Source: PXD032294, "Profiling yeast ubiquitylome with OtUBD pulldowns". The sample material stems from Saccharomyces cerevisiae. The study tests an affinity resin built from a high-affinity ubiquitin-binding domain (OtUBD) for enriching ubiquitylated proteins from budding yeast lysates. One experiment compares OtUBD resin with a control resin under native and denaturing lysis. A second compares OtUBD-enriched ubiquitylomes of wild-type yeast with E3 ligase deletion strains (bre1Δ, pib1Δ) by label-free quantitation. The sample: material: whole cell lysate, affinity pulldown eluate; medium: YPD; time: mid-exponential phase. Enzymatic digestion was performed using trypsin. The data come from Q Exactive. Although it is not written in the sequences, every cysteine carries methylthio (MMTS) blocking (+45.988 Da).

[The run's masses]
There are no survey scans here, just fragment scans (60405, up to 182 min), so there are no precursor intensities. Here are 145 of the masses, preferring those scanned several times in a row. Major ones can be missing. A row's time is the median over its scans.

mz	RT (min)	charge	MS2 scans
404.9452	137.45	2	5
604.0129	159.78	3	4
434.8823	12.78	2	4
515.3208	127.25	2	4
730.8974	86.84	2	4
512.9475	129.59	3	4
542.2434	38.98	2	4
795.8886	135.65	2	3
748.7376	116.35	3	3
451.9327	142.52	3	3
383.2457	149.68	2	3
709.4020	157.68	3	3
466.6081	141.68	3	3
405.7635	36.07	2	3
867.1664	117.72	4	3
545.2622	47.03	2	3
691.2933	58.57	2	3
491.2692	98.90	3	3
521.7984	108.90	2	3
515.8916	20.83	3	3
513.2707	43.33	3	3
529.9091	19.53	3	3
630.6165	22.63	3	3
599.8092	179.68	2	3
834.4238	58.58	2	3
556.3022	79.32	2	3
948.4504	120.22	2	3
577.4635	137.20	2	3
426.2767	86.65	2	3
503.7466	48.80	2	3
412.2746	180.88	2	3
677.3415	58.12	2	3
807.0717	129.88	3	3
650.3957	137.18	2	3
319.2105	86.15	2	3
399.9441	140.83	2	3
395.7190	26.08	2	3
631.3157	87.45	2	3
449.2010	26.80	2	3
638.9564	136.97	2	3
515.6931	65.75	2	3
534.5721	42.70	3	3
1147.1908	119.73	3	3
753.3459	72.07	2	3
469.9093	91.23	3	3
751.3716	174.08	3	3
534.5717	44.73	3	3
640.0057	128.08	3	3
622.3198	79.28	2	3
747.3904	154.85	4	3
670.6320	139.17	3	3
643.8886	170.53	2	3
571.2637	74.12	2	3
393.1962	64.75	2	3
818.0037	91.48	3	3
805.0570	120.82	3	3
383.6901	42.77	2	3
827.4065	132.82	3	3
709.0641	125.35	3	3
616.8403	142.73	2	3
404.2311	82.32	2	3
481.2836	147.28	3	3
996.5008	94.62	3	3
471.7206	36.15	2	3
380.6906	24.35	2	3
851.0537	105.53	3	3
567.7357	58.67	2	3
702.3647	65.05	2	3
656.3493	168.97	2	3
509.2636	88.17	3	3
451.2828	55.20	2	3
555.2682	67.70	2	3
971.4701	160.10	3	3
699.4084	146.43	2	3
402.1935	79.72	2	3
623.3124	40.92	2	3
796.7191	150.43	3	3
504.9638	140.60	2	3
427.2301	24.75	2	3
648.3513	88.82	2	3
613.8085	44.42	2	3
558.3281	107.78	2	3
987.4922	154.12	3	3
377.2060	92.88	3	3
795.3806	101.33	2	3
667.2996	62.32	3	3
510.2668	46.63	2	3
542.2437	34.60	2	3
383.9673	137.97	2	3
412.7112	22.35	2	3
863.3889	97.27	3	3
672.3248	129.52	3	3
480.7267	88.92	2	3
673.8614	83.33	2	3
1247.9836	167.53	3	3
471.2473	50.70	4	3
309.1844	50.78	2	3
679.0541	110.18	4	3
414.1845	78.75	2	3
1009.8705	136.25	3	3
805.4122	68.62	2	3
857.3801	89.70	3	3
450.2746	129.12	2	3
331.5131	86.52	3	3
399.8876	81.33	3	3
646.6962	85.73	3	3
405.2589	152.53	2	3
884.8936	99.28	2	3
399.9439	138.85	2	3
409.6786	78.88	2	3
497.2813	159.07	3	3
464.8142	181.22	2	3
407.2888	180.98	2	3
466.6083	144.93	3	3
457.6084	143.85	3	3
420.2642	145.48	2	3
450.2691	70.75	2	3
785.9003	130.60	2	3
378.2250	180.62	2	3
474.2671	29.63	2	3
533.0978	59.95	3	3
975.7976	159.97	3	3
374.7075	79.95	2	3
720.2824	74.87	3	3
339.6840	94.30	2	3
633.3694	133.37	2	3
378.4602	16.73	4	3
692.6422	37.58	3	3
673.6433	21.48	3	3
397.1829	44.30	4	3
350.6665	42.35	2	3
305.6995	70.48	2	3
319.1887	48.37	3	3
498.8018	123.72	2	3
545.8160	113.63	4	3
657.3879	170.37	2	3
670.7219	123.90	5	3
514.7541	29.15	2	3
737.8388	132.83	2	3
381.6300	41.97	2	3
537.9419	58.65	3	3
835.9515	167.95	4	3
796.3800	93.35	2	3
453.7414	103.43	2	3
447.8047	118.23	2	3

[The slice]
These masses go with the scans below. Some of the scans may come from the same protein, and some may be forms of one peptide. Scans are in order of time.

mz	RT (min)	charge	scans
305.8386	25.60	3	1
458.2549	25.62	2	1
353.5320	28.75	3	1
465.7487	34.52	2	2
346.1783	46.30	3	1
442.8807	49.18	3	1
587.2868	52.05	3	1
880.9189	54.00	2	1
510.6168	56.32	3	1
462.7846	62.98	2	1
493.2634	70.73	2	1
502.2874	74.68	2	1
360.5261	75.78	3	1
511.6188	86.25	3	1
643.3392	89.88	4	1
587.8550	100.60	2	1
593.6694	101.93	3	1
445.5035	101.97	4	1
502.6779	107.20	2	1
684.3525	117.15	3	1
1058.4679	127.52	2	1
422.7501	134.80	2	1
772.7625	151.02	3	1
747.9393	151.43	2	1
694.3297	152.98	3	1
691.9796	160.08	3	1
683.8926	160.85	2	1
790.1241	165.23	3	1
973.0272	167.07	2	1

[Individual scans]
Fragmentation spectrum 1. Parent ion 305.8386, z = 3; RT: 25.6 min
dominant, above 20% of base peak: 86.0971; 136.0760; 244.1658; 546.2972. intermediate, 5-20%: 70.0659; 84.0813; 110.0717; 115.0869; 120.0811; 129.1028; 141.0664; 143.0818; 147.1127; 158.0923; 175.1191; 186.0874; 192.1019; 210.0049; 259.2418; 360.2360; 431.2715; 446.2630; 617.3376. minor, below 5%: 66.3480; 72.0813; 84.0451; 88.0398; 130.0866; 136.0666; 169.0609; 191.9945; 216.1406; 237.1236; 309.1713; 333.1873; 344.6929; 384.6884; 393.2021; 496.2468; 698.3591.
Assigned peaks:
| m/z | ion |
|---|---|
| 84.0813 | immonium K-17 |
| 86.0971 | immonium L/I |
| 88.0398 | immonium D |
| 115.0869 | AA-28 internal |
| 143.0818 | AA internal |
| 158.0923 | y1-17 |
| 175.1191 | y1 |
| 186.0874 | NA internal |
| 216.1406 | y4^2 |
| 309.1713 | y6^2 |
| 344.6929 | y7^2 |
| 360.2360 | y3 |
| 393.2021 | y8-17^2 |
| 431.2715 | y4 |
| 546.2972 | y5 |
| 617.3376 | y6 |
Call: LNAADAGKR (confidence 99%)
Source protein: Sterol O-acyltransferase 2 (ARE2, P53629)

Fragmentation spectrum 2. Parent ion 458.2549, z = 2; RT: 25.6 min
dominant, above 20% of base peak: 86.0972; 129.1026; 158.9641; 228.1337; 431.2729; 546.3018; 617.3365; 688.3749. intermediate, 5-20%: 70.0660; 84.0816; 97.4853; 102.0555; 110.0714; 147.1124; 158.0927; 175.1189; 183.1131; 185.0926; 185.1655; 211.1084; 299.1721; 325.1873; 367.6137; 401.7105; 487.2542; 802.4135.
The same neutral mass as scan 1, at another charge and at about the same time. Shared peaks include scan 1's y1, y4, y5 and y6.
Assigned peaks:
| m/z | ion |
|---|---|
| 84.0816 | immonium K-17 |
| 86.0972 | immonium L/I |
| 158.0927 | y1-17 |
| 175.1189 | y1 |
| 211.1084 | b2-17 |
| 228.1337 | b2 |
| 299.1721 | b3 |
| 401.7105 | y8^2 |
| 431.2729 | y4 |
| 546.3018 | y5 |
| 617.3365 | y6 |
| 688.3749 | y7 |
| 802.4135 | y8 |
Call: LNAADAGKR (confidence 99%)
Source protein: Sterol O-acyltransferase 2 (ARE2, P53629)

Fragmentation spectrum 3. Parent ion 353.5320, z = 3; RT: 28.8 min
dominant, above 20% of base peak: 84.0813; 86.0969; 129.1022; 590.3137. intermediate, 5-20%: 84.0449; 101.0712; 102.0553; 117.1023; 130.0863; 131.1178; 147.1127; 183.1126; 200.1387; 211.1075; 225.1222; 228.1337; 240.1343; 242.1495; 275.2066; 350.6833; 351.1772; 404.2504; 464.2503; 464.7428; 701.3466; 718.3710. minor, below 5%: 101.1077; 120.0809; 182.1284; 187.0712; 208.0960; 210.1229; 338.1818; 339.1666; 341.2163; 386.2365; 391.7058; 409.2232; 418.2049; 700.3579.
Assigned peaks:
| m/z | ion |
|---|---|
| 84.0449 | immonium E-18 |
| 84.0813 | immonium K-17 |
| 86.0969 | immonium L/I |
| 101.0712 | immonium Q |
| 101.1077 | immonium K |
| 102.0553 | immonium E |
| 129.1022 | y1-18 |
| 130.0863 | y1-17 |
| 147.1127 | y1 |
| 187.0712 | GE internal |
| 200.1387 | QV-28 internal |
| 225.1222 | b2-17 |
| 228.1337 | QV internal |
| 242.1495 | b2 |
| 275.2066 | y2 |
| 341.2163 | b3 |
| 350.6833 | y6-18^2 |
| 351.1772 | y6-17^2 |
| 386.2365 | y3-18 |
| 404.2504 | y3 |
| 409.2232 | y7^2 |
| 464.2503 | y8-18^2 |
| 464.7428 | y8-17^2 |
| 590.3137 | y5 |
| 700.3579 | y6-18 |
| 701.3466 | y6-17 |
| 718.3710 | y6 |
Call: LQVQGEEKK (confidence 99%)
Source protein: Delta(24(24(1)))-sterol reductase ERG4 (ERG4, P25340)

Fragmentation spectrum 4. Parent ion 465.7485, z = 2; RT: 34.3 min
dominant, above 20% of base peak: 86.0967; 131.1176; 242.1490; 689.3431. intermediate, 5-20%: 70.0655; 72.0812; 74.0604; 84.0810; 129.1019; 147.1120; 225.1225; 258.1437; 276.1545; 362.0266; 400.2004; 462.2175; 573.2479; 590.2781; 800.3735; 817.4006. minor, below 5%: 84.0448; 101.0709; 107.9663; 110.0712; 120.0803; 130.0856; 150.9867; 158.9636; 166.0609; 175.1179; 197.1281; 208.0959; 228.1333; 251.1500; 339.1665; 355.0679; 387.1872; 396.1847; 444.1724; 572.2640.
Relative to scan 3, this peptide measures about 128.09 Da lighter. The peaks in common include scan 3's b2 and y1. Shifted by that mass: that scan's y3 to 276.1545 (y2 here), y5 to 462.2175 (y4 here), y6 to 590.2781 (y5 here).
Assigned peaks:
| m/z | ion |
|---|---|
| 72.0812 | immonium V |
| 84.0448 | immonium E-18 |
| 84.0810 | immonium K-17 |
| 86.0967 | immonium L/I |
| 101.0709 | immonium Q |
| 129.1019 | y1-18 |
| 130.0856 | y1-17 |
| 147.1120 | y1 |
| 225.1225 | b2-17 |
| 228.1333 | QV internal |
| 242.1490 | b2 |
| 258.1437 | y2-18 |
| 276.1545 | y2 |
| 387.1872 | y3-18 |
| 400.2004 | y7-18^2 |
| 444.1724 | QGEE internal |
| 462.2175 | y4 |
| 572.2640 | y5-18 |
| 573.2479 | y5-17 |
| 590.2781 | y5 |
| 689.3431 | y6 |
| 800.3735 | y7-17 |
| 817.4006 | y7 |
Call: LQVQGEEK (confidence 99%)
Source protein: Delta(24(24(1)))-sterol reductase ERG4 (ERG4, P25340)

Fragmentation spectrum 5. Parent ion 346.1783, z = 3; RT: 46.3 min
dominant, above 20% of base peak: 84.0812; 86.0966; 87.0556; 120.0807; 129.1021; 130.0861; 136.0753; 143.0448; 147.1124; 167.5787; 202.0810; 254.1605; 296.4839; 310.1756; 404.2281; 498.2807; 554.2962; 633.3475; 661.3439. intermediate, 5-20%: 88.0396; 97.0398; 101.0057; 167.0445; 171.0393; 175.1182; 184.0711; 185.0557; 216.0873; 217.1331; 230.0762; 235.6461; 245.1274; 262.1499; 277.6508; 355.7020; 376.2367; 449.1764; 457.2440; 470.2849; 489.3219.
Assigned peaks:
| m/z | ion |
|---|---|
| 84.0812 | immonium K-17 |
| 87.0556 | a1 |
| 88.0396 | immonium D |
| 120.0807 | immonium F |
| 129.1021 | y1-18 |
| 130.0861 | y1-17 |
| 136.0753 | immonium Y |
| 147.1124 | y1 |
| 202.0810 | a2 |
| 217.1331 | PF-28 internal |
| 230.0762 | b2 |
| 245.1274 | PF internal |
| 254.1605 | PR internal |
| 277.6508 | y4^2 |
| 310.1756 | y2 |
| 355.7020 | y5^2 |
| 404.2281 | y6^2 |
| 457.2440 | y3 |
| 498.2807 | PRPF internal |
| 554.2962 | y4 |
| 661.3439 | PRPFY internal |
Call: NDPRPFYK (confidence 99%)
Source protein: Probable glucose transporter HXT5 (HXT5, P38695)

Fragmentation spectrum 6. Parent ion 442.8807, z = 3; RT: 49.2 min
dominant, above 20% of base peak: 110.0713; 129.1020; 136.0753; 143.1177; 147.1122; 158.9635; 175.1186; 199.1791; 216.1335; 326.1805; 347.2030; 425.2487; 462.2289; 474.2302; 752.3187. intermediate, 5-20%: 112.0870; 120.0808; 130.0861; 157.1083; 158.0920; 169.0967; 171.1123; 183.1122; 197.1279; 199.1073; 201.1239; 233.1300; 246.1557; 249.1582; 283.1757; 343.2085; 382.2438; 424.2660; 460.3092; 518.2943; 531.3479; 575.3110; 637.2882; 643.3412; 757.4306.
Assigned peaks:
| m/z | ion |
|---|---|
| 112.0870 | immonium R-17 |
| 136.0753 | immonium Y |
| 157.1083 | y1-18 |
| 158.0920 | y1-17 |
| 175.1186 | y1 |
| 347.2030 | y3 |
| 462.2289 | y4 |
| 474.2302 | b4 |
| 575.3110 | y5 |
| 637.2882 | b5 |
| 752.3187 | b6 |
Call: RTTDYDLDATR (confidence 99%)
Source protein: Probable glucose transporter HXT5 (HXT5, P38695)

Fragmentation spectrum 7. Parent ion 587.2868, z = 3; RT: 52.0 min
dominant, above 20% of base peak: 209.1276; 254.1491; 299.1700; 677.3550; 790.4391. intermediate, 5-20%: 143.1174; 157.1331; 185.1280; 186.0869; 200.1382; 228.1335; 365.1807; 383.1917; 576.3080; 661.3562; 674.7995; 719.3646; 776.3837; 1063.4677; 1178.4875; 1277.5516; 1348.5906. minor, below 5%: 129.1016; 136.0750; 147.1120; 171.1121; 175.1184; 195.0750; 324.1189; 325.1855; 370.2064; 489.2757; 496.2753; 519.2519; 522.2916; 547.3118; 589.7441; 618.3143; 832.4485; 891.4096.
Assigned peaks:
| m/z | ion |
|---|---|
| 129.1016 | y1-18 |
| 147.1120 | y1 |
| 157.1331 | a2 |
| 185.1280 | b2 |
| 299.1700 | b3 |
| 370.2064 | ANIA internal |
| 547.3118 | y5 |
| 589.7441 | y11^2 |
| 661.3562 | y6 |
| 674.7995 | y13^2 |
| 776.3837 | y7 |
| 891.4096 | y8 |
| 1063.4677 | y10 |
| 1178.4875 | y11 |
| 1277.5516 | y12 |
| 1348.5906 | y13 |
Call: IANIAVDGDDDNGTNKK (confidence 99%)
Source protein: Vacuolar protein sorting-associated protein 74 (VPS74, Q06385)

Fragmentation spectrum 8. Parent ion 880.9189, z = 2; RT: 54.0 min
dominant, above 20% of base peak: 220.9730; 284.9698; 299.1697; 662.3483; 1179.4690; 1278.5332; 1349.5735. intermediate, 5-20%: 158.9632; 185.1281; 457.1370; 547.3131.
Compared with scan 7, this peptide measures about 0.98 Da heavier. Recurring here: that scan's b2, b3 and y5. Shifted by that mass: that scan's y6 to 662.3483, y11 to 1179.4690, y12 to 1278.5332, y13 to 1349.5735.
Assigned peaks:
| m/z | ion |
|---|---|
| 185.1281 | b2 |
| 299.1697 | b3 |
| 547.3131 | y5 |
| 662.3483 | y6 |
| 1179.4690 | y11 |
| 1278.5332 | y12 |
| 1349.5735 | y13 |
Call: IANIAVDGDDDN(deam)GTNKK (confidence 85%)
Source protein: Vacuolar protein sorting-associated protein 74 (VPS74, Q06385)

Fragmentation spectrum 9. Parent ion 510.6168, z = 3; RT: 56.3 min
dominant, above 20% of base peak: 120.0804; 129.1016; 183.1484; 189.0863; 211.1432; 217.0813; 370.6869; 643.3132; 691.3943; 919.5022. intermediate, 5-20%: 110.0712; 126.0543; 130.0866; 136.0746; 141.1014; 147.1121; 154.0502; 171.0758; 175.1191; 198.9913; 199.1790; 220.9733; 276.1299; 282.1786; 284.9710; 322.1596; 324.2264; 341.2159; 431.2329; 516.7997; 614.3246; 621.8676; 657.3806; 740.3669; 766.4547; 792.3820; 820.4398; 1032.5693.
Assigned peaks:
| m/z | ion |
|---|---|
| 110.0712 | immonium H |
| 129.1016 | y1-18 |
| 130.0866 | y1-17 |
| 147.1121 | y1 |
| 189.0863 | a2 |
| 217.0813 | b2 |
| 282.1786 | APL internal |
| 324.2264 | PLI internal |
| 341.2159 | y3 |
| 516.7997 | y9^2 |
| 621.8676 | y11^2 |
| 657.3806 | y12^2 |
| 691.3943 | y6 |
| 820.4398 | y7 |
| 919.5022 | y8 |
Call: SEAPLIVEGHRPPK (confidence 99%)
Source protein: Metal resistance protein YCF1 (YCF1, P39109)

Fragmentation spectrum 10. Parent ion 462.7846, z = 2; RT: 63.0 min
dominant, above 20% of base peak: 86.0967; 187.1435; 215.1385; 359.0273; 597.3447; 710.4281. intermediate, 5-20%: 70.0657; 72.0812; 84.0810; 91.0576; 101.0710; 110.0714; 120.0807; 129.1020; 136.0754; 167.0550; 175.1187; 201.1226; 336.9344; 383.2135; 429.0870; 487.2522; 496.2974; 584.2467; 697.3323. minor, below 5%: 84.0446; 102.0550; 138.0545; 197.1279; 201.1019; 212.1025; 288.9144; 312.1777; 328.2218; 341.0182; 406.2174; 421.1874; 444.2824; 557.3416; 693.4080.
Assigned peaks:
| m/z | ion |
|---|---|
| 86.0967 | immonium L/I |
| 110.0714 | immonium H |
| 175.1187 | y1 |
| 187.1435 | a2 |
| 197.1279 | b2-18 |
| 215.1385 | b2 |
| 312.1777 | y2 |
| 328.2218 | b3 |
| 383.2135 | y3 |
| 496.2974 | y4 |
| 597.3447 | y5 |
| 693.4080 | y6-17 |
| 710.4281 | y6 |
Call: TILTIAHR (confidence 99%)
Source protein: Metal resistance protein YCF1 (YCF1, P39109) (or a close relative)

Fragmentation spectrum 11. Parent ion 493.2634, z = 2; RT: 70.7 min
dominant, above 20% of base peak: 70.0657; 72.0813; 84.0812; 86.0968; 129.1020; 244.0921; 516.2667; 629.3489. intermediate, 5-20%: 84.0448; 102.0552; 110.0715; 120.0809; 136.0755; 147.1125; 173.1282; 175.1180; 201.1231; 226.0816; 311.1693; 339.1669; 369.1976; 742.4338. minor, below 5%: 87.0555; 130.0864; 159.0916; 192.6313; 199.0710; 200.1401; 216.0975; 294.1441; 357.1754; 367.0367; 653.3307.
Assigned peaks:
| m/z | ion |
|---|---|
| 84.0448 | immonium E-18 |
| 86.0968 | immonium L/I |
| 87.0555 | immonium N |
| 102.0552 | a1 |
| 110.0715 | immonium H |
| 120.0809 | immonium F |
| 175.1180 | y1 |
| 216.0975 | a2 |
| 226.0816 | b2-18 |
| 244.0921 | b2 |
| 339.1669 | b3-18 |
| 357.1754 | b3 |
| 369.1976 | y3 |
| 516.2667 | y4 |
| 629.3489 | y5 |
| 742.4338 | y6 |
Call: ENILFGHR (confidence 99%)
Source protein: Metal resistance protein YCF1 (YCF1, P39109)

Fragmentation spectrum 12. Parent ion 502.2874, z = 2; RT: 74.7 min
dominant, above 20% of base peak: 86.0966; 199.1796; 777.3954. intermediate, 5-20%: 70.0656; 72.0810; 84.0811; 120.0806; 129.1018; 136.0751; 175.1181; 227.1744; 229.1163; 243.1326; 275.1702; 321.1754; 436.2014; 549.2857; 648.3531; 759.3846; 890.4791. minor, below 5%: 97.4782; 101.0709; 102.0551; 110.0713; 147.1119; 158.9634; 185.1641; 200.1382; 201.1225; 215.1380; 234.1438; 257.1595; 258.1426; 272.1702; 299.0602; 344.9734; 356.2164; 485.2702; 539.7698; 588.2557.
Assigned peaks:
| m/z | ion |
|---|---|
| 72.0810 | immonium V |
| 84.0811 | immonium K-17 |
| 86.0966 | immonium L/I |
| 102.0551 | immonium E |
| 129.1018 | y1-18 |
| 147.1119 | y1 |
| 199.1796 | a2 |
| 201.1225 | EV-28 internal |
| 215.1380 | IE-28 internal |
| 227.1744 | b2 |
| 229.1163 | EV internal |
| 234.1438 | y2 |
| 243.1326 | IE internal |
| 321.1754 | y3 |
| 356.2164 | b3 |
| 436.2014 | y4 |
| 549.2857 | y5 |
| 648.3531 | y6 |
| 759.3846 | y7-18 |
| 777.3954 | y7 |
| 890.4791 | y8 |
Call: LIEVIDSSK (confidence 99%)
Source protein: Vacuolar protein sorting-associated protein 74 (VPS74, Q06385)

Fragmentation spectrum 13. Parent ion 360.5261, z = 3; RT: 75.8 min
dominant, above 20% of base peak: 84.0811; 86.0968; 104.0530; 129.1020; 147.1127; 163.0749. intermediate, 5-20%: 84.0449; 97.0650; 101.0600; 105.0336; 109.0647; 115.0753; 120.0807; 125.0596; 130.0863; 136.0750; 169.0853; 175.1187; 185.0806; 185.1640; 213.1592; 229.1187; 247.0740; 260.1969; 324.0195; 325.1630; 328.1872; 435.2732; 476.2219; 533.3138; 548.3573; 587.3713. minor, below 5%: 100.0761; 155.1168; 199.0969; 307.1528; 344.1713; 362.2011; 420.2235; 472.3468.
Assigned peaks:
| m/z | ion |
|---|---|
| 84.0449 | immonium Q-17 |
| 84.0811 | immonium K-17 |
| 86.0968 | immonium L/I |
| 136.0750 | immonium Y |
| 175.1187 | y1 |
| 344.1713 | y2-17 |
| 420.2235 | b3 |
| 476.2219 | y3 |
| 533.3138 | b4 |
Call: KYQLADWR (confidence 90%)
Source protein: Exosome complex exonuclease RRP6 (RRP6, Q12149)

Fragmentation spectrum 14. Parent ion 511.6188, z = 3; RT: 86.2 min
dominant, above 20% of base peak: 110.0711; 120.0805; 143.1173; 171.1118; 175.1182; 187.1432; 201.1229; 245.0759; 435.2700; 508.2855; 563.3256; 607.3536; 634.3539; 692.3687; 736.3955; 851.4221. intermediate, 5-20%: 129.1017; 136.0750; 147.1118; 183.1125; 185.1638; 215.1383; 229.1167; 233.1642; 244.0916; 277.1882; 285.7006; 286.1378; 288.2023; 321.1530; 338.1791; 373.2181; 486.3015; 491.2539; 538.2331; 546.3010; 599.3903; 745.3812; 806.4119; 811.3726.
Assigned peaks:
| m/z | ion |
|---|---|
| 120.0805 | immonium F |
| 129.1017 | b2^2 |
| 175.1182 | y1 |
| 288.2023 | y2 |
| 338.1791 | y5-17^2 |
| 435.2700 | y3 |
| 546.3010 | y4-17 |
| 563.3256 | y4 |
| 692.3687 | y5 |
| 806.4119 | y6 |
Call: KKDLLENEQFLR (confidence 99%)
Source protein: Sterol O-acyltransferase 2 (ARE2, P53629)

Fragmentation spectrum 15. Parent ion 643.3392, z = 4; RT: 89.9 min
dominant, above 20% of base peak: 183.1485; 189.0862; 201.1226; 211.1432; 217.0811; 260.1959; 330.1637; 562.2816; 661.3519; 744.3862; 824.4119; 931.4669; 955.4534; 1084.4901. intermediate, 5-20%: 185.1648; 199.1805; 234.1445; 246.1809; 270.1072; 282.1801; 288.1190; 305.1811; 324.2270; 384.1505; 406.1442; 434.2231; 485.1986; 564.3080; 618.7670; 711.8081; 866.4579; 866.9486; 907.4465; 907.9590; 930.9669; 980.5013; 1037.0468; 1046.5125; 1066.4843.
Assigned peaks:
| m/z | ion |
|---|---|
| 189.0862 | a2 |
| 217.0811 | b2 |
| 260.1959 | y2 |
| 270.1072 | b3-18 |
| 282.1801 | APL internal |
| 288.1190 | b3 |
| 324.2270 | PLI internal |
| 485.1986 | PSQGD internal |
| 744.3862 | y7 |
| 930.9669 | y16^2 |
| 931.4669 | y16^2 isotope |
| 980.5013 | y17^2 |
| 1037.0468 | y18^2 |
Call: SEAPLIVEGHRPPKEWPSQGDIK (confidence 90%)
Source protein: Metal resistance protein YCF1 (YCF1, P39109)

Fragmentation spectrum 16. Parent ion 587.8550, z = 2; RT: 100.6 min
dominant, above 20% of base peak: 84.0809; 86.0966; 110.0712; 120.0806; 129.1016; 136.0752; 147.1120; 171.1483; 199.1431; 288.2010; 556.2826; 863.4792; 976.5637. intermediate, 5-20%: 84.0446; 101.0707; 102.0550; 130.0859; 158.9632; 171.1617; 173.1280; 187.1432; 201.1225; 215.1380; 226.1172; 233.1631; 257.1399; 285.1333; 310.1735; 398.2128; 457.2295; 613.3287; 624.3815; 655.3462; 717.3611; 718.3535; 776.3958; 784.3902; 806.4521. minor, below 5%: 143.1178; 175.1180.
Assigned peaks:
| m/z | ion |
|---|---|
| 84.0809 | immonium K-17 |
| 86.0966 | immonium L/I |
| 129.1016 | y1-18 |
| 130.0859 | y1-17 |
| 147.1120 | y1 |
| 171.1483 | a2 |
| 173.1280 | SI-28 internal |
| 199.1431 | b2 |
| 201.1225 | SI internal |
| 806.4521 | y8 |
| 863.4792 | y9 |
| 976.5637 | y10 |
Call: VVLGGTSILSTK (confidence 90%)
Source protein: Vacuolar protein sorting-associated protein 45 (VPS45, P38932)

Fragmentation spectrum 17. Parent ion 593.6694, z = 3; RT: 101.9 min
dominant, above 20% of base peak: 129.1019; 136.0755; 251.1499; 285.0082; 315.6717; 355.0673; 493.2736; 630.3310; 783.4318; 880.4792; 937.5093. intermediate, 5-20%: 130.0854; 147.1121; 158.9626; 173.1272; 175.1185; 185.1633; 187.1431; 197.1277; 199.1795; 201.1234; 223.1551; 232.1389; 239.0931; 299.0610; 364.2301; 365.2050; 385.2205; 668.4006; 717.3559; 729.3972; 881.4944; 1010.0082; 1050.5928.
Assigned peaks:
| m/z | ion |
|---|---|
| 129.1019 | y1-18 |
| 130.0854 | y1-17 |
| 147.1121 | y1 |
| 223.1551 | a2 |
| 251.1499 | b2 |
| 315.6717 | b5^2 |
| 364.2301 | b3 |
| 365.2050 | b6^2 |
| 385.2205 | y3 |
| 493.2736 | b4 |
| 630.3310 | b5 |
| 668.4006 | y6 |
| 729.3972 | b6 |
| 783.4318 | y7 |
| 880.4792 | y8 |
| 881.4944 | b8-18 |
| 937.5093 | y9 |
| 1050.5928 | y10 |
Call: HLIEHVLGPN(deam)GLLHTK (confidence 98%)
Source protein: Metal resistance protein YCF1 (YCF1, P39109)

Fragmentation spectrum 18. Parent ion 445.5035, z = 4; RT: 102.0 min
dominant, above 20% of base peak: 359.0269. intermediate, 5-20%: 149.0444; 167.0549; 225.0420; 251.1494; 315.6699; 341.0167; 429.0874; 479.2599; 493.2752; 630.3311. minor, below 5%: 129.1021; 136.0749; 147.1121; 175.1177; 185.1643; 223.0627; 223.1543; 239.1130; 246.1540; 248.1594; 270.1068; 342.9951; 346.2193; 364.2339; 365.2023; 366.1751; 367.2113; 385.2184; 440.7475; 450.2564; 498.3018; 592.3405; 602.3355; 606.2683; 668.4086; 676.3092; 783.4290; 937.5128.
Same neutral mass as scan 17, at another charge and at about the same time. Shared peaks include scan 17's b5, b5^2, b6^2, y1, y3, y6, y7 and y9.
Assigned peaks:
| m/z | ion |
|---|---|
| 129.1021 | y1-18 |
| 147.1121 | y1 |
| 223.1543 | a2 |
| 248.1594 | y2 |
| 251.1494 | b2 |
| 270.1068 | GPN(deam) internal |
| 315.6699 | b5^2 |
| 346.2193 | b3-18 |
| 364.2339 | b3 |
| 365.2023 | b6^2 |
| 366.1751 | EHV internal |
| 367.2113 | y3-18 |
| 385.2184 | y3 |
| 440.7475 | y8^2 |
| 450.2564 | b8^2 |
| 479.2599 | IEHV internal |
| 493.2752 | b4 |
| 498.3018 | y4 |
| 602.3355 | a5 |
| 630.3311 | b5 |
| 668.4086 | y6 |
| 783.4290 | y7 |
| 937.5128 | y9 |
Call: HLIEHVLGPN(deam)GLLHTK (confidence 98%)
Source protein: Metal resistance protein YCF1 (YCF1, P39109)

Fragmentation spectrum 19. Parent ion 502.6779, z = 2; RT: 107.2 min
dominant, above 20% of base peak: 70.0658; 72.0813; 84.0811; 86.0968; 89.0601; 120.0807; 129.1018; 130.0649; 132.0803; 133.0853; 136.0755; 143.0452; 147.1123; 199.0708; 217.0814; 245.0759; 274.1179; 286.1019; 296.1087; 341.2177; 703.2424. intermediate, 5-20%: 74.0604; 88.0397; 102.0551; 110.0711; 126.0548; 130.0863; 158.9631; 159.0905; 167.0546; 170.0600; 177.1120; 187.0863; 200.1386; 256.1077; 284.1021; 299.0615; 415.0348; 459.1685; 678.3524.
Assigned peaks:
| m/z | ion |
|---|---|
| 84.0811 | immonium K-17 |
| 88.0397 | a1 |
| 102.0551 | immonium E |
| 129.1018 | y1-18 |
| 130.0863 | y1-17 |
| 136.0755 | immonium Y |
| 147.1123 | y1 |
| 159.0905 | immonium W |
| 274.1179 | a2 |
| 284.1021 | b2-18 |
| 286.1019 | y4-17^2 |
| 296.1087 | y2 |
| 459.1685 | y3 |
| 703.2424 | y5 |
Call: DWDEYCK (confidence 95%)
Source protein: Delta(24(24(1)))-sterol reductase ERG4 (ERG4, P25340)

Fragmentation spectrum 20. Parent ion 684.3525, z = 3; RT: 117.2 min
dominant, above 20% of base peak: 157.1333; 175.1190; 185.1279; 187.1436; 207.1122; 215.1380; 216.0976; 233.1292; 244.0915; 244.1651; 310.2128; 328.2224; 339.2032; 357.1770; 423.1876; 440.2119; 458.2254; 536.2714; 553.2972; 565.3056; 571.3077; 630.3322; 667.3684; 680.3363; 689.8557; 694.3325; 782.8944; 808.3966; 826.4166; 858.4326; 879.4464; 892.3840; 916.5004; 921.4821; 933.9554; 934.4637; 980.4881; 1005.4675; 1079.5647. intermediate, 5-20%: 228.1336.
Assigned peaks:
| m/z | ion |
|---|---|
| 157.1333 | a2 |
| 175.1190 | y1 |
| 185.1279 | b2 |
| 216.0976 | AGS internal |
| 630.3322 | y5-64 |
| 689.8557 | y12^2 |
| 694.3325 | y5 |
| 782.8944 | y13^2 |
| 826.4166 | y14^2 |
| 879.4464 | y7 |
| 916.5004 | y8-64 |
| 933.9554 | y17^2 |
| 934.4637 | y17^2 isotope |
| 980.4881 | y8 |
| 1079.5647 | y9 |
Call: LAGSASWGELVTGKPQM(ox)FR (confidence 99%)
Source protein: Probable glucose transporter HXT5 (HXT5, P38695)

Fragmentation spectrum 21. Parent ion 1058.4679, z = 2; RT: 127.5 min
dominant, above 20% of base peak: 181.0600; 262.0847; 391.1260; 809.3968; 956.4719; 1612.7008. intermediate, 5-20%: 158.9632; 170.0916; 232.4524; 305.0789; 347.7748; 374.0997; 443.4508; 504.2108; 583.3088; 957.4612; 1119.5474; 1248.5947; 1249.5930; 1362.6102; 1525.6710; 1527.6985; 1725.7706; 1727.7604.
Assigned peaks:
| m/z | ion |
|---|---|
| 262.0847 | b2 |
| 374.0997 | b3-17 |
| 391.1260 | b3 |
| 504.2108 | b4 |
| 583.3088 | y5 |
| 809.3968 | y7 |
| 956.4719 | y8 |
| 1119.5474 | y9 |
| 1248.5947 | y10 |
| 1249.5930 | y10 isotope |
| 1362.6102 | y11 |
| 1525.6710 | y12 |
| 1612.7008 | y13 |
| 1725.7706 | y14 |
Call: NM(ox)ELSYNEYFPETTSFK (confidence 99%)
Source protein: Vacuolar protein sorting-associated protein 74 (VPS74, Q06385)

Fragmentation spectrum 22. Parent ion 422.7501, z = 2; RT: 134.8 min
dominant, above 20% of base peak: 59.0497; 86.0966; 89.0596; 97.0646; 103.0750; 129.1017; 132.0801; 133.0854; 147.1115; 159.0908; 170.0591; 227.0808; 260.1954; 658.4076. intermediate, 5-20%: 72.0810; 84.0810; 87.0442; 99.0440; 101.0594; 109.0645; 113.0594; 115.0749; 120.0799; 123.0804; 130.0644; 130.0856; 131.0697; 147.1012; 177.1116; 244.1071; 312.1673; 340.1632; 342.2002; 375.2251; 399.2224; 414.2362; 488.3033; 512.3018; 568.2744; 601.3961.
Assigned peaks:
| m/z | ion |
|---|---|
| 84.0810 | immonium K-17 |
| 86.0966 | immonium L/I |
| 129.1017 | y1-18 |
| 130.0856 | y1-17 |
| 147.1115 | y1 |
| 159.0908 | immonium W |
| 244.1071 | b2 |
| 260.1954 | y2 |
| 342.2002 | ILD internal |
| 375.2251 | y3 |
| 399.2224 | GILD internal |
| 414.2362 | precursor-17^2 |
| 488.3033 | y4 |
| 601.3961 | y5 |
| 658.4076 | y6 |
Call: WGILDLK (confidence 99%)
Source protein: Delta(24(24(1)))-sterol reductase ERG4 (ERG4, P25340)

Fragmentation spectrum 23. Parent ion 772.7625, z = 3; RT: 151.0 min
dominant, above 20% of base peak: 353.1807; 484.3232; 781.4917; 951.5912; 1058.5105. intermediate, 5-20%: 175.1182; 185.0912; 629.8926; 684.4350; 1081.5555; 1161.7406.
Assigned peaks:
| m/z | ion |
|---|---|
| 175.1182 | y1 |
| 185.0912 | PS internal |
| 484.3232 | y4 |
| 629.8926 | y12^2 |
| 684.4350 | y6 |
| 781.4917 | y7 |
| 951.5912 | y9 |
| 1058.5105 | b10 |
| 1161.7406 | y11 |
Call: KPSTSLEEEGPPIGLPSIPVLR (confidence 90%)
Source protein: Bud site selection protein 8 (BUD8, P41698)

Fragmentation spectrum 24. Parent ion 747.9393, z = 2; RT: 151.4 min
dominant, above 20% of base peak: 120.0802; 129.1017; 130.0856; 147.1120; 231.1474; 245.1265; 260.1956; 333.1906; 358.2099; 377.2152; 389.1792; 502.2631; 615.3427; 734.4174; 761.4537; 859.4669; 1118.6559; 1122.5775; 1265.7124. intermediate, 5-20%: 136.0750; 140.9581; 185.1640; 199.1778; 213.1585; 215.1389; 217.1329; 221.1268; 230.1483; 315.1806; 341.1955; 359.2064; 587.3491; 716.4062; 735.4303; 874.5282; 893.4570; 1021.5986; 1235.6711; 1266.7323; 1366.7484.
Assigned peaks:
| m/z | ion |
|---|---|
| 120.0802 | immonium F |
| 129.1017 | y1-18 |
| 130.0856 | y1-17 |
| 136.0750 | immonium Y |
| 147.1120 | y1 |
| 217.1329 | FP-28 internal |
| 230.1483 | b2 |
| 245.1265 | FP internal |
| 260.1956 | y2 |
| 358.2099 | PFL internal |
| 359.2064 | b3-18 |
| 377.2152 | b3 |
| 389.1792 | PYQ internal |
| 502.2631 | LPYQ internal |
| 615.3427 | PYQIL internal |
| 716.4062 | b6-18 |
| 734.4174 | b6 |
| 761.4537 | y6 |
| 874.5282 | y7 |
| 1021.5986 | y8 |
| 1118.6559 | y9 |
| 1122.5775 | b9 |
| 1235.6711 | b10 |
| 1265.7124 | y10 |
| 1366.7484 | y11 |
Call: KTFPFLPYQILK (confidence 99%)
Source protein: Delta(24(24(1)))-sterol reductase ERG4 (ERG4, P25340)

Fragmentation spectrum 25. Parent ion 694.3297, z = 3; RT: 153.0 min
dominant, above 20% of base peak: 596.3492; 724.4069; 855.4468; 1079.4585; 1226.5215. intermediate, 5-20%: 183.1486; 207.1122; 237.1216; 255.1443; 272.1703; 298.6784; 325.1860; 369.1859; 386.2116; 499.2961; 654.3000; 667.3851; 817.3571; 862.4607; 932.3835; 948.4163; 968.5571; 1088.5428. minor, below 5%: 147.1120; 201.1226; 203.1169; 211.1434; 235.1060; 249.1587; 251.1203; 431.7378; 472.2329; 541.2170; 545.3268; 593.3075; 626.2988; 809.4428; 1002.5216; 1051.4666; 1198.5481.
Assigned peaks:
| m/z | ion |
|---|---|
| 183.1486 | PL-28 internal |
| 211.1434 | PL internal |
| 255.1443 | y2-17 |
| 272.1703 | y2 |
| 298.6784 | y5^2 |
| 325.1860 | PLN internal |
| 369.1859 | y3-17 |
| 386.2116 | y3 |
| 499.2961 | y4 |
| 541.2170 | b5 |
| 596.3492 | y5 |
| 654.3000 | b6 |
| 667.3851 | y6 |
| 724.4069 | y7 |
| 817.3571 | b7 |
| 855.4468 | y8 |
| 932.3835 | b8 |
| 1002.5216 | y9 |
| 1051.4666 | a9 |
| 1079.4585 | b9 |
| 1226.5215 | b10 |
Call: MTGNHLYDFFMGAPLNPR (confidence 99%)
Source protein: Delta(24(24(1)))-sterol reductase ERG4 (ERG4, P25340)

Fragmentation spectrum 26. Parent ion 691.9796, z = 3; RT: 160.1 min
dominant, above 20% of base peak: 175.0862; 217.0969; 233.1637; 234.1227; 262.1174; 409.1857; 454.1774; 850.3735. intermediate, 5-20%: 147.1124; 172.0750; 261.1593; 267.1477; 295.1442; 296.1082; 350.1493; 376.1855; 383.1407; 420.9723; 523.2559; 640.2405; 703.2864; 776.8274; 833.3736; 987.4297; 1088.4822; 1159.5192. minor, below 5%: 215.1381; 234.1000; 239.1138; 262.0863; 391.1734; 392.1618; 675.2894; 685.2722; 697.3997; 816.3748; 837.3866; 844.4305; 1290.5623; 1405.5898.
Assigned peaks:
| m/z | ion |
|---|---|
| 147.1124 | y1 |
| 233.1637 | FL-28 internal |
| 234.1227 | a2 |
| 239.1138 | TH internal |
| 261.1593 | FL internal |
| 262.1174 | b2 |
| 267.1477 | FF-28 internal |
| 295.1442 | FF internal |
| 296.1082 | y2 |
| 376.1855 | LFD internal |
| 383.1407 | y3 |
| 391.1734 | b3-18 |
| 392.1618 | b3-17 |
| 409.1857 | b3 |
| 454.1774 | y4 |
| 523.2559 | FLFD internal |
| 640.2405 | y6 |
| 776.8274 | y14^2 |
| 833.3736 | y15^2 |
| 837.3866 | b15-18^2 |
| 850.3735 | y8 |
| 987.4297 | y9 |
| 1088.4822 | y10 |
| 1159.5192 | y11 |
| 1290.5623 | y12 |
| 1405.5898 | y13 |
Call: NFFLFDMATHPIADASCK (confidence 99%)
Source protein: Vacuolar protein sorting-associated protein 74 (VPS74, Q06385)

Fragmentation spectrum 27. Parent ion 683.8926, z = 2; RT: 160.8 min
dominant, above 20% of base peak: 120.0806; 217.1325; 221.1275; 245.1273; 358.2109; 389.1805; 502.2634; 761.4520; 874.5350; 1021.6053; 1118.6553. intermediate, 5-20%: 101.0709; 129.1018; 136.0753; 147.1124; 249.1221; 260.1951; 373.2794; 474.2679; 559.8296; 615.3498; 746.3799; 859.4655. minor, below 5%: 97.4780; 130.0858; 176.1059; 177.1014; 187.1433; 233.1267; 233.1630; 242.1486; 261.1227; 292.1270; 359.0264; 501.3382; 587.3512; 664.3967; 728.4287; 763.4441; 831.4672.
Compared with scan 24, this peptide measures about 128.09 Da lighter. Shared peaks include scan 24's y1, y2, y6, y7, y8 and y9. Shifted by that mass: that scan's b3 to 249.1221 (b2 here).
Assigned peaks:
| m/z | ion |
|---|---|
| 101.0709 | immonium Q |
| 120.0806 | immonium F |
| 129.1018 | y1-18 |
| 130.0858 | y1-17 |
| 136.0753 | immonium Y |
| 147.1124 | y1 |
| 217.1325 | FP-28 internal |
| 221.1275 | a2 |
| 233.1267 | PY-28 internal |
| 242.1486 | QI internal |
| 245.1273 | FP internal |
| 249.1221 | b2 |
| 260.1951 | y2 |
| 261.1227 | PY internal |
| 292.1270 | YQ internal |
| 358.2109 | PFL internal |
| 373.2794 | y3 |
| 389.1805 | PYQ internal |
| 501.3382 | y4 |
| 502.2634 | LPYQ internal |
| 559.8296 | y9^2 |
| 615.3498 | PYQIL internal |
| 664.3967 | y5 |
| 746.3799 | PFLPYQ internal |
| 761.4520 | y6 |
| 874.5350 | y7 |
| 1021.6053 | y8 |
| 1118.6553 | y9 |
Call: TFPFLPYQILK (confidence 99%)
Source protein: Delta(24(24(1)))-sterol reductase ERG4 (ERG4, P25340)

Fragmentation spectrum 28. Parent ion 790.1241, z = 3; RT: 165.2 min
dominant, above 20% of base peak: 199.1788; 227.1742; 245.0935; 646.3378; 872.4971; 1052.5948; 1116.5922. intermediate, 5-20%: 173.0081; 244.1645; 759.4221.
Assigned peaks:
| m/z | ion |
|---|---|
| 199.1788 | a2 |
| 227.1742 | b2 |
| 244.1645 | y2 |
| 245.0935 | PM(ox) internal |
| 646.3378 | y6 |
| 759.4221 | y7 |
| 872.4971 | y8 |
| 1052.5948 | y10-64 |
| 1116.5922 | y10 |
Call: IISGLGVGGITVLAPM(ox)LISEVSPK picked at isotope +1 (confidence 90%)
Source protein: Probable glucose transporter HXT5 (HXT5, P38695)

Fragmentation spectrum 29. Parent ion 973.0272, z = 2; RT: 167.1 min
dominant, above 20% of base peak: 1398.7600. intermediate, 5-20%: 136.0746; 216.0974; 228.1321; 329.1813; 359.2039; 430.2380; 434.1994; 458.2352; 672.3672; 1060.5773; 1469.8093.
Assigned peaks:
| m/z | ion |
|---|---|
| 216.0974 | NT internal |
| 228.1321 | b2 |
| 329.1813 | b3 |
| 359.2039 | y3 |
| 430.2380 | y4 |
| 434.1994 | NTFA internal |
| 458.2352 | b4-18 |
| 672.3672 | y6 |
| 1060.5773 | y9 |
| 1398.7600 | y12 |
| 1469.8093 | y13 |
Call: INTFAPLQFIQELAPSR (confidence 99%)
Source protein: Uncharacterized oxidoreductase TDA5 (TDA5, Q06417)

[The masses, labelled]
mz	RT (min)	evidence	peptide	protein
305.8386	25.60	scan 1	LNAADAGKR	ARE2
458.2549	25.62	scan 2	LNAADAGKR	ARE2
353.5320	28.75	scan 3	LQVQGEEKK	ERG4
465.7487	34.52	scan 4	LQVQGEEK	ERG4
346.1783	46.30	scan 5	NDPRPFYK	HXT5
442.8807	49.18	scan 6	RTTDYDLDATR	HXT5
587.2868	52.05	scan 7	IANIAVDGDDDNGTNKK	VPS74
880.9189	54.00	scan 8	IANIAVDGDDDN(deam)GTNKK	VPS74
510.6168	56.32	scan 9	SEAPLIVEGHRPPK	YCF1
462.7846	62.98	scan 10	TILTIAHR	YCF1 (or a close relative)
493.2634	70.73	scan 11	ENILFGHR	YCF1
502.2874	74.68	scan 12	LIEVIDSSK	VPS74
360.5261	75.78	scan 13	KYQLADWR	RRP6
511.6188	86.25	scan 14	KKDLLENEQFLR	ARE2
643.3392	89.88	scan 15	SEAPLIVEGHRPPKEWPSQGDIK	YCF1
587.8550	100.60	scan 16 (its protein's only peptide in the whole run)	VVLGGTSILSTK	VPS45 (rests on one peptide)
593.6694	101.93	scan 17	HLIEHVLGPN(deam)GLLHTK	YCF1
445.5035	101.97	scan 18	HLIEHVLGPN(deam)GLLHTK	YCF1
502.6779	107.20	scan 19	DWDEYCK	ERG4
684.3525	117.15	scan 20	LAGSASWGELVTGKPQM(ox)FR	HXT5
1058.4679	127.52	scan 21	NM(ox)ELSYNEYFPETTSFK	VPS74
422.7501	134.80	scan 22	WGILDLK	ERG4
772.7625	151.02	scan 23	KPSTSLEEEGPPIGLPSIPVLR	BUD8
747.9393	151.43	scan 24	KTFPFLPYQILK	ERG4
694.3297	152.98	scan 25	MTGNHLYDFFMGAPLNPR	ERG4
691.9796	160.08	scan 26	NFFLFDMATHPIADASCK	VPS74
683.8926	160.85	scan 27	TFPFLPYQILK	ERG4
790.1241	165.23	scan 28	IISGLGVGGITVLAPM(ox)LISEVSPK picked at isotope +1	HXT5
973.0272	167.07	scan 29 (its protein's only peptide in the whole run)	INTFAPLQFIQELAPSR	TDA5 (rests on one peptide)

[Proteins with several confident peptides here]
- Scans 1, 2 and 14: 2 peptides of Sterol O-acyltransferase 2 (ARE2, P53629). These scans cover residues 4-15 and 19-27 of its 642 residues.
- Scans 3, 4, 19, 22, 24, 25 and 27: 7 peptides of Delta(24(24(1)))-sterol reductase ERG4 (ERG4, P25340). These scans cover residues 9-17, 204-228, 368-379 and 456-462 of its 473 residues.
- Scans 5, 6, 20 and 28: 4 peptides of Probable glucose transporter HXT5 (HXT5, P38695). These scans cover residues 196-219, 326-344 and 567-585 of its 592 residues.
- Scans 7, 8, 12, 21 and 26: 4 peptides of Vacuolar protein sorting-associated protein 74 (VPS74, Q06385). These scans cover residues 32-48, 127-135, 200-217 and 232-248 of its 345 residues.
- Scans 9, 10, 11, 15, 17 and 18: 5 peptides of Metal resistance protein YCF1 (YCF1, P39109). These scans cover residues 709-716, 790-805, 1251-1273 and 1460-1467 of its 1515 residues. 1 of the peptides could also come from a close relative.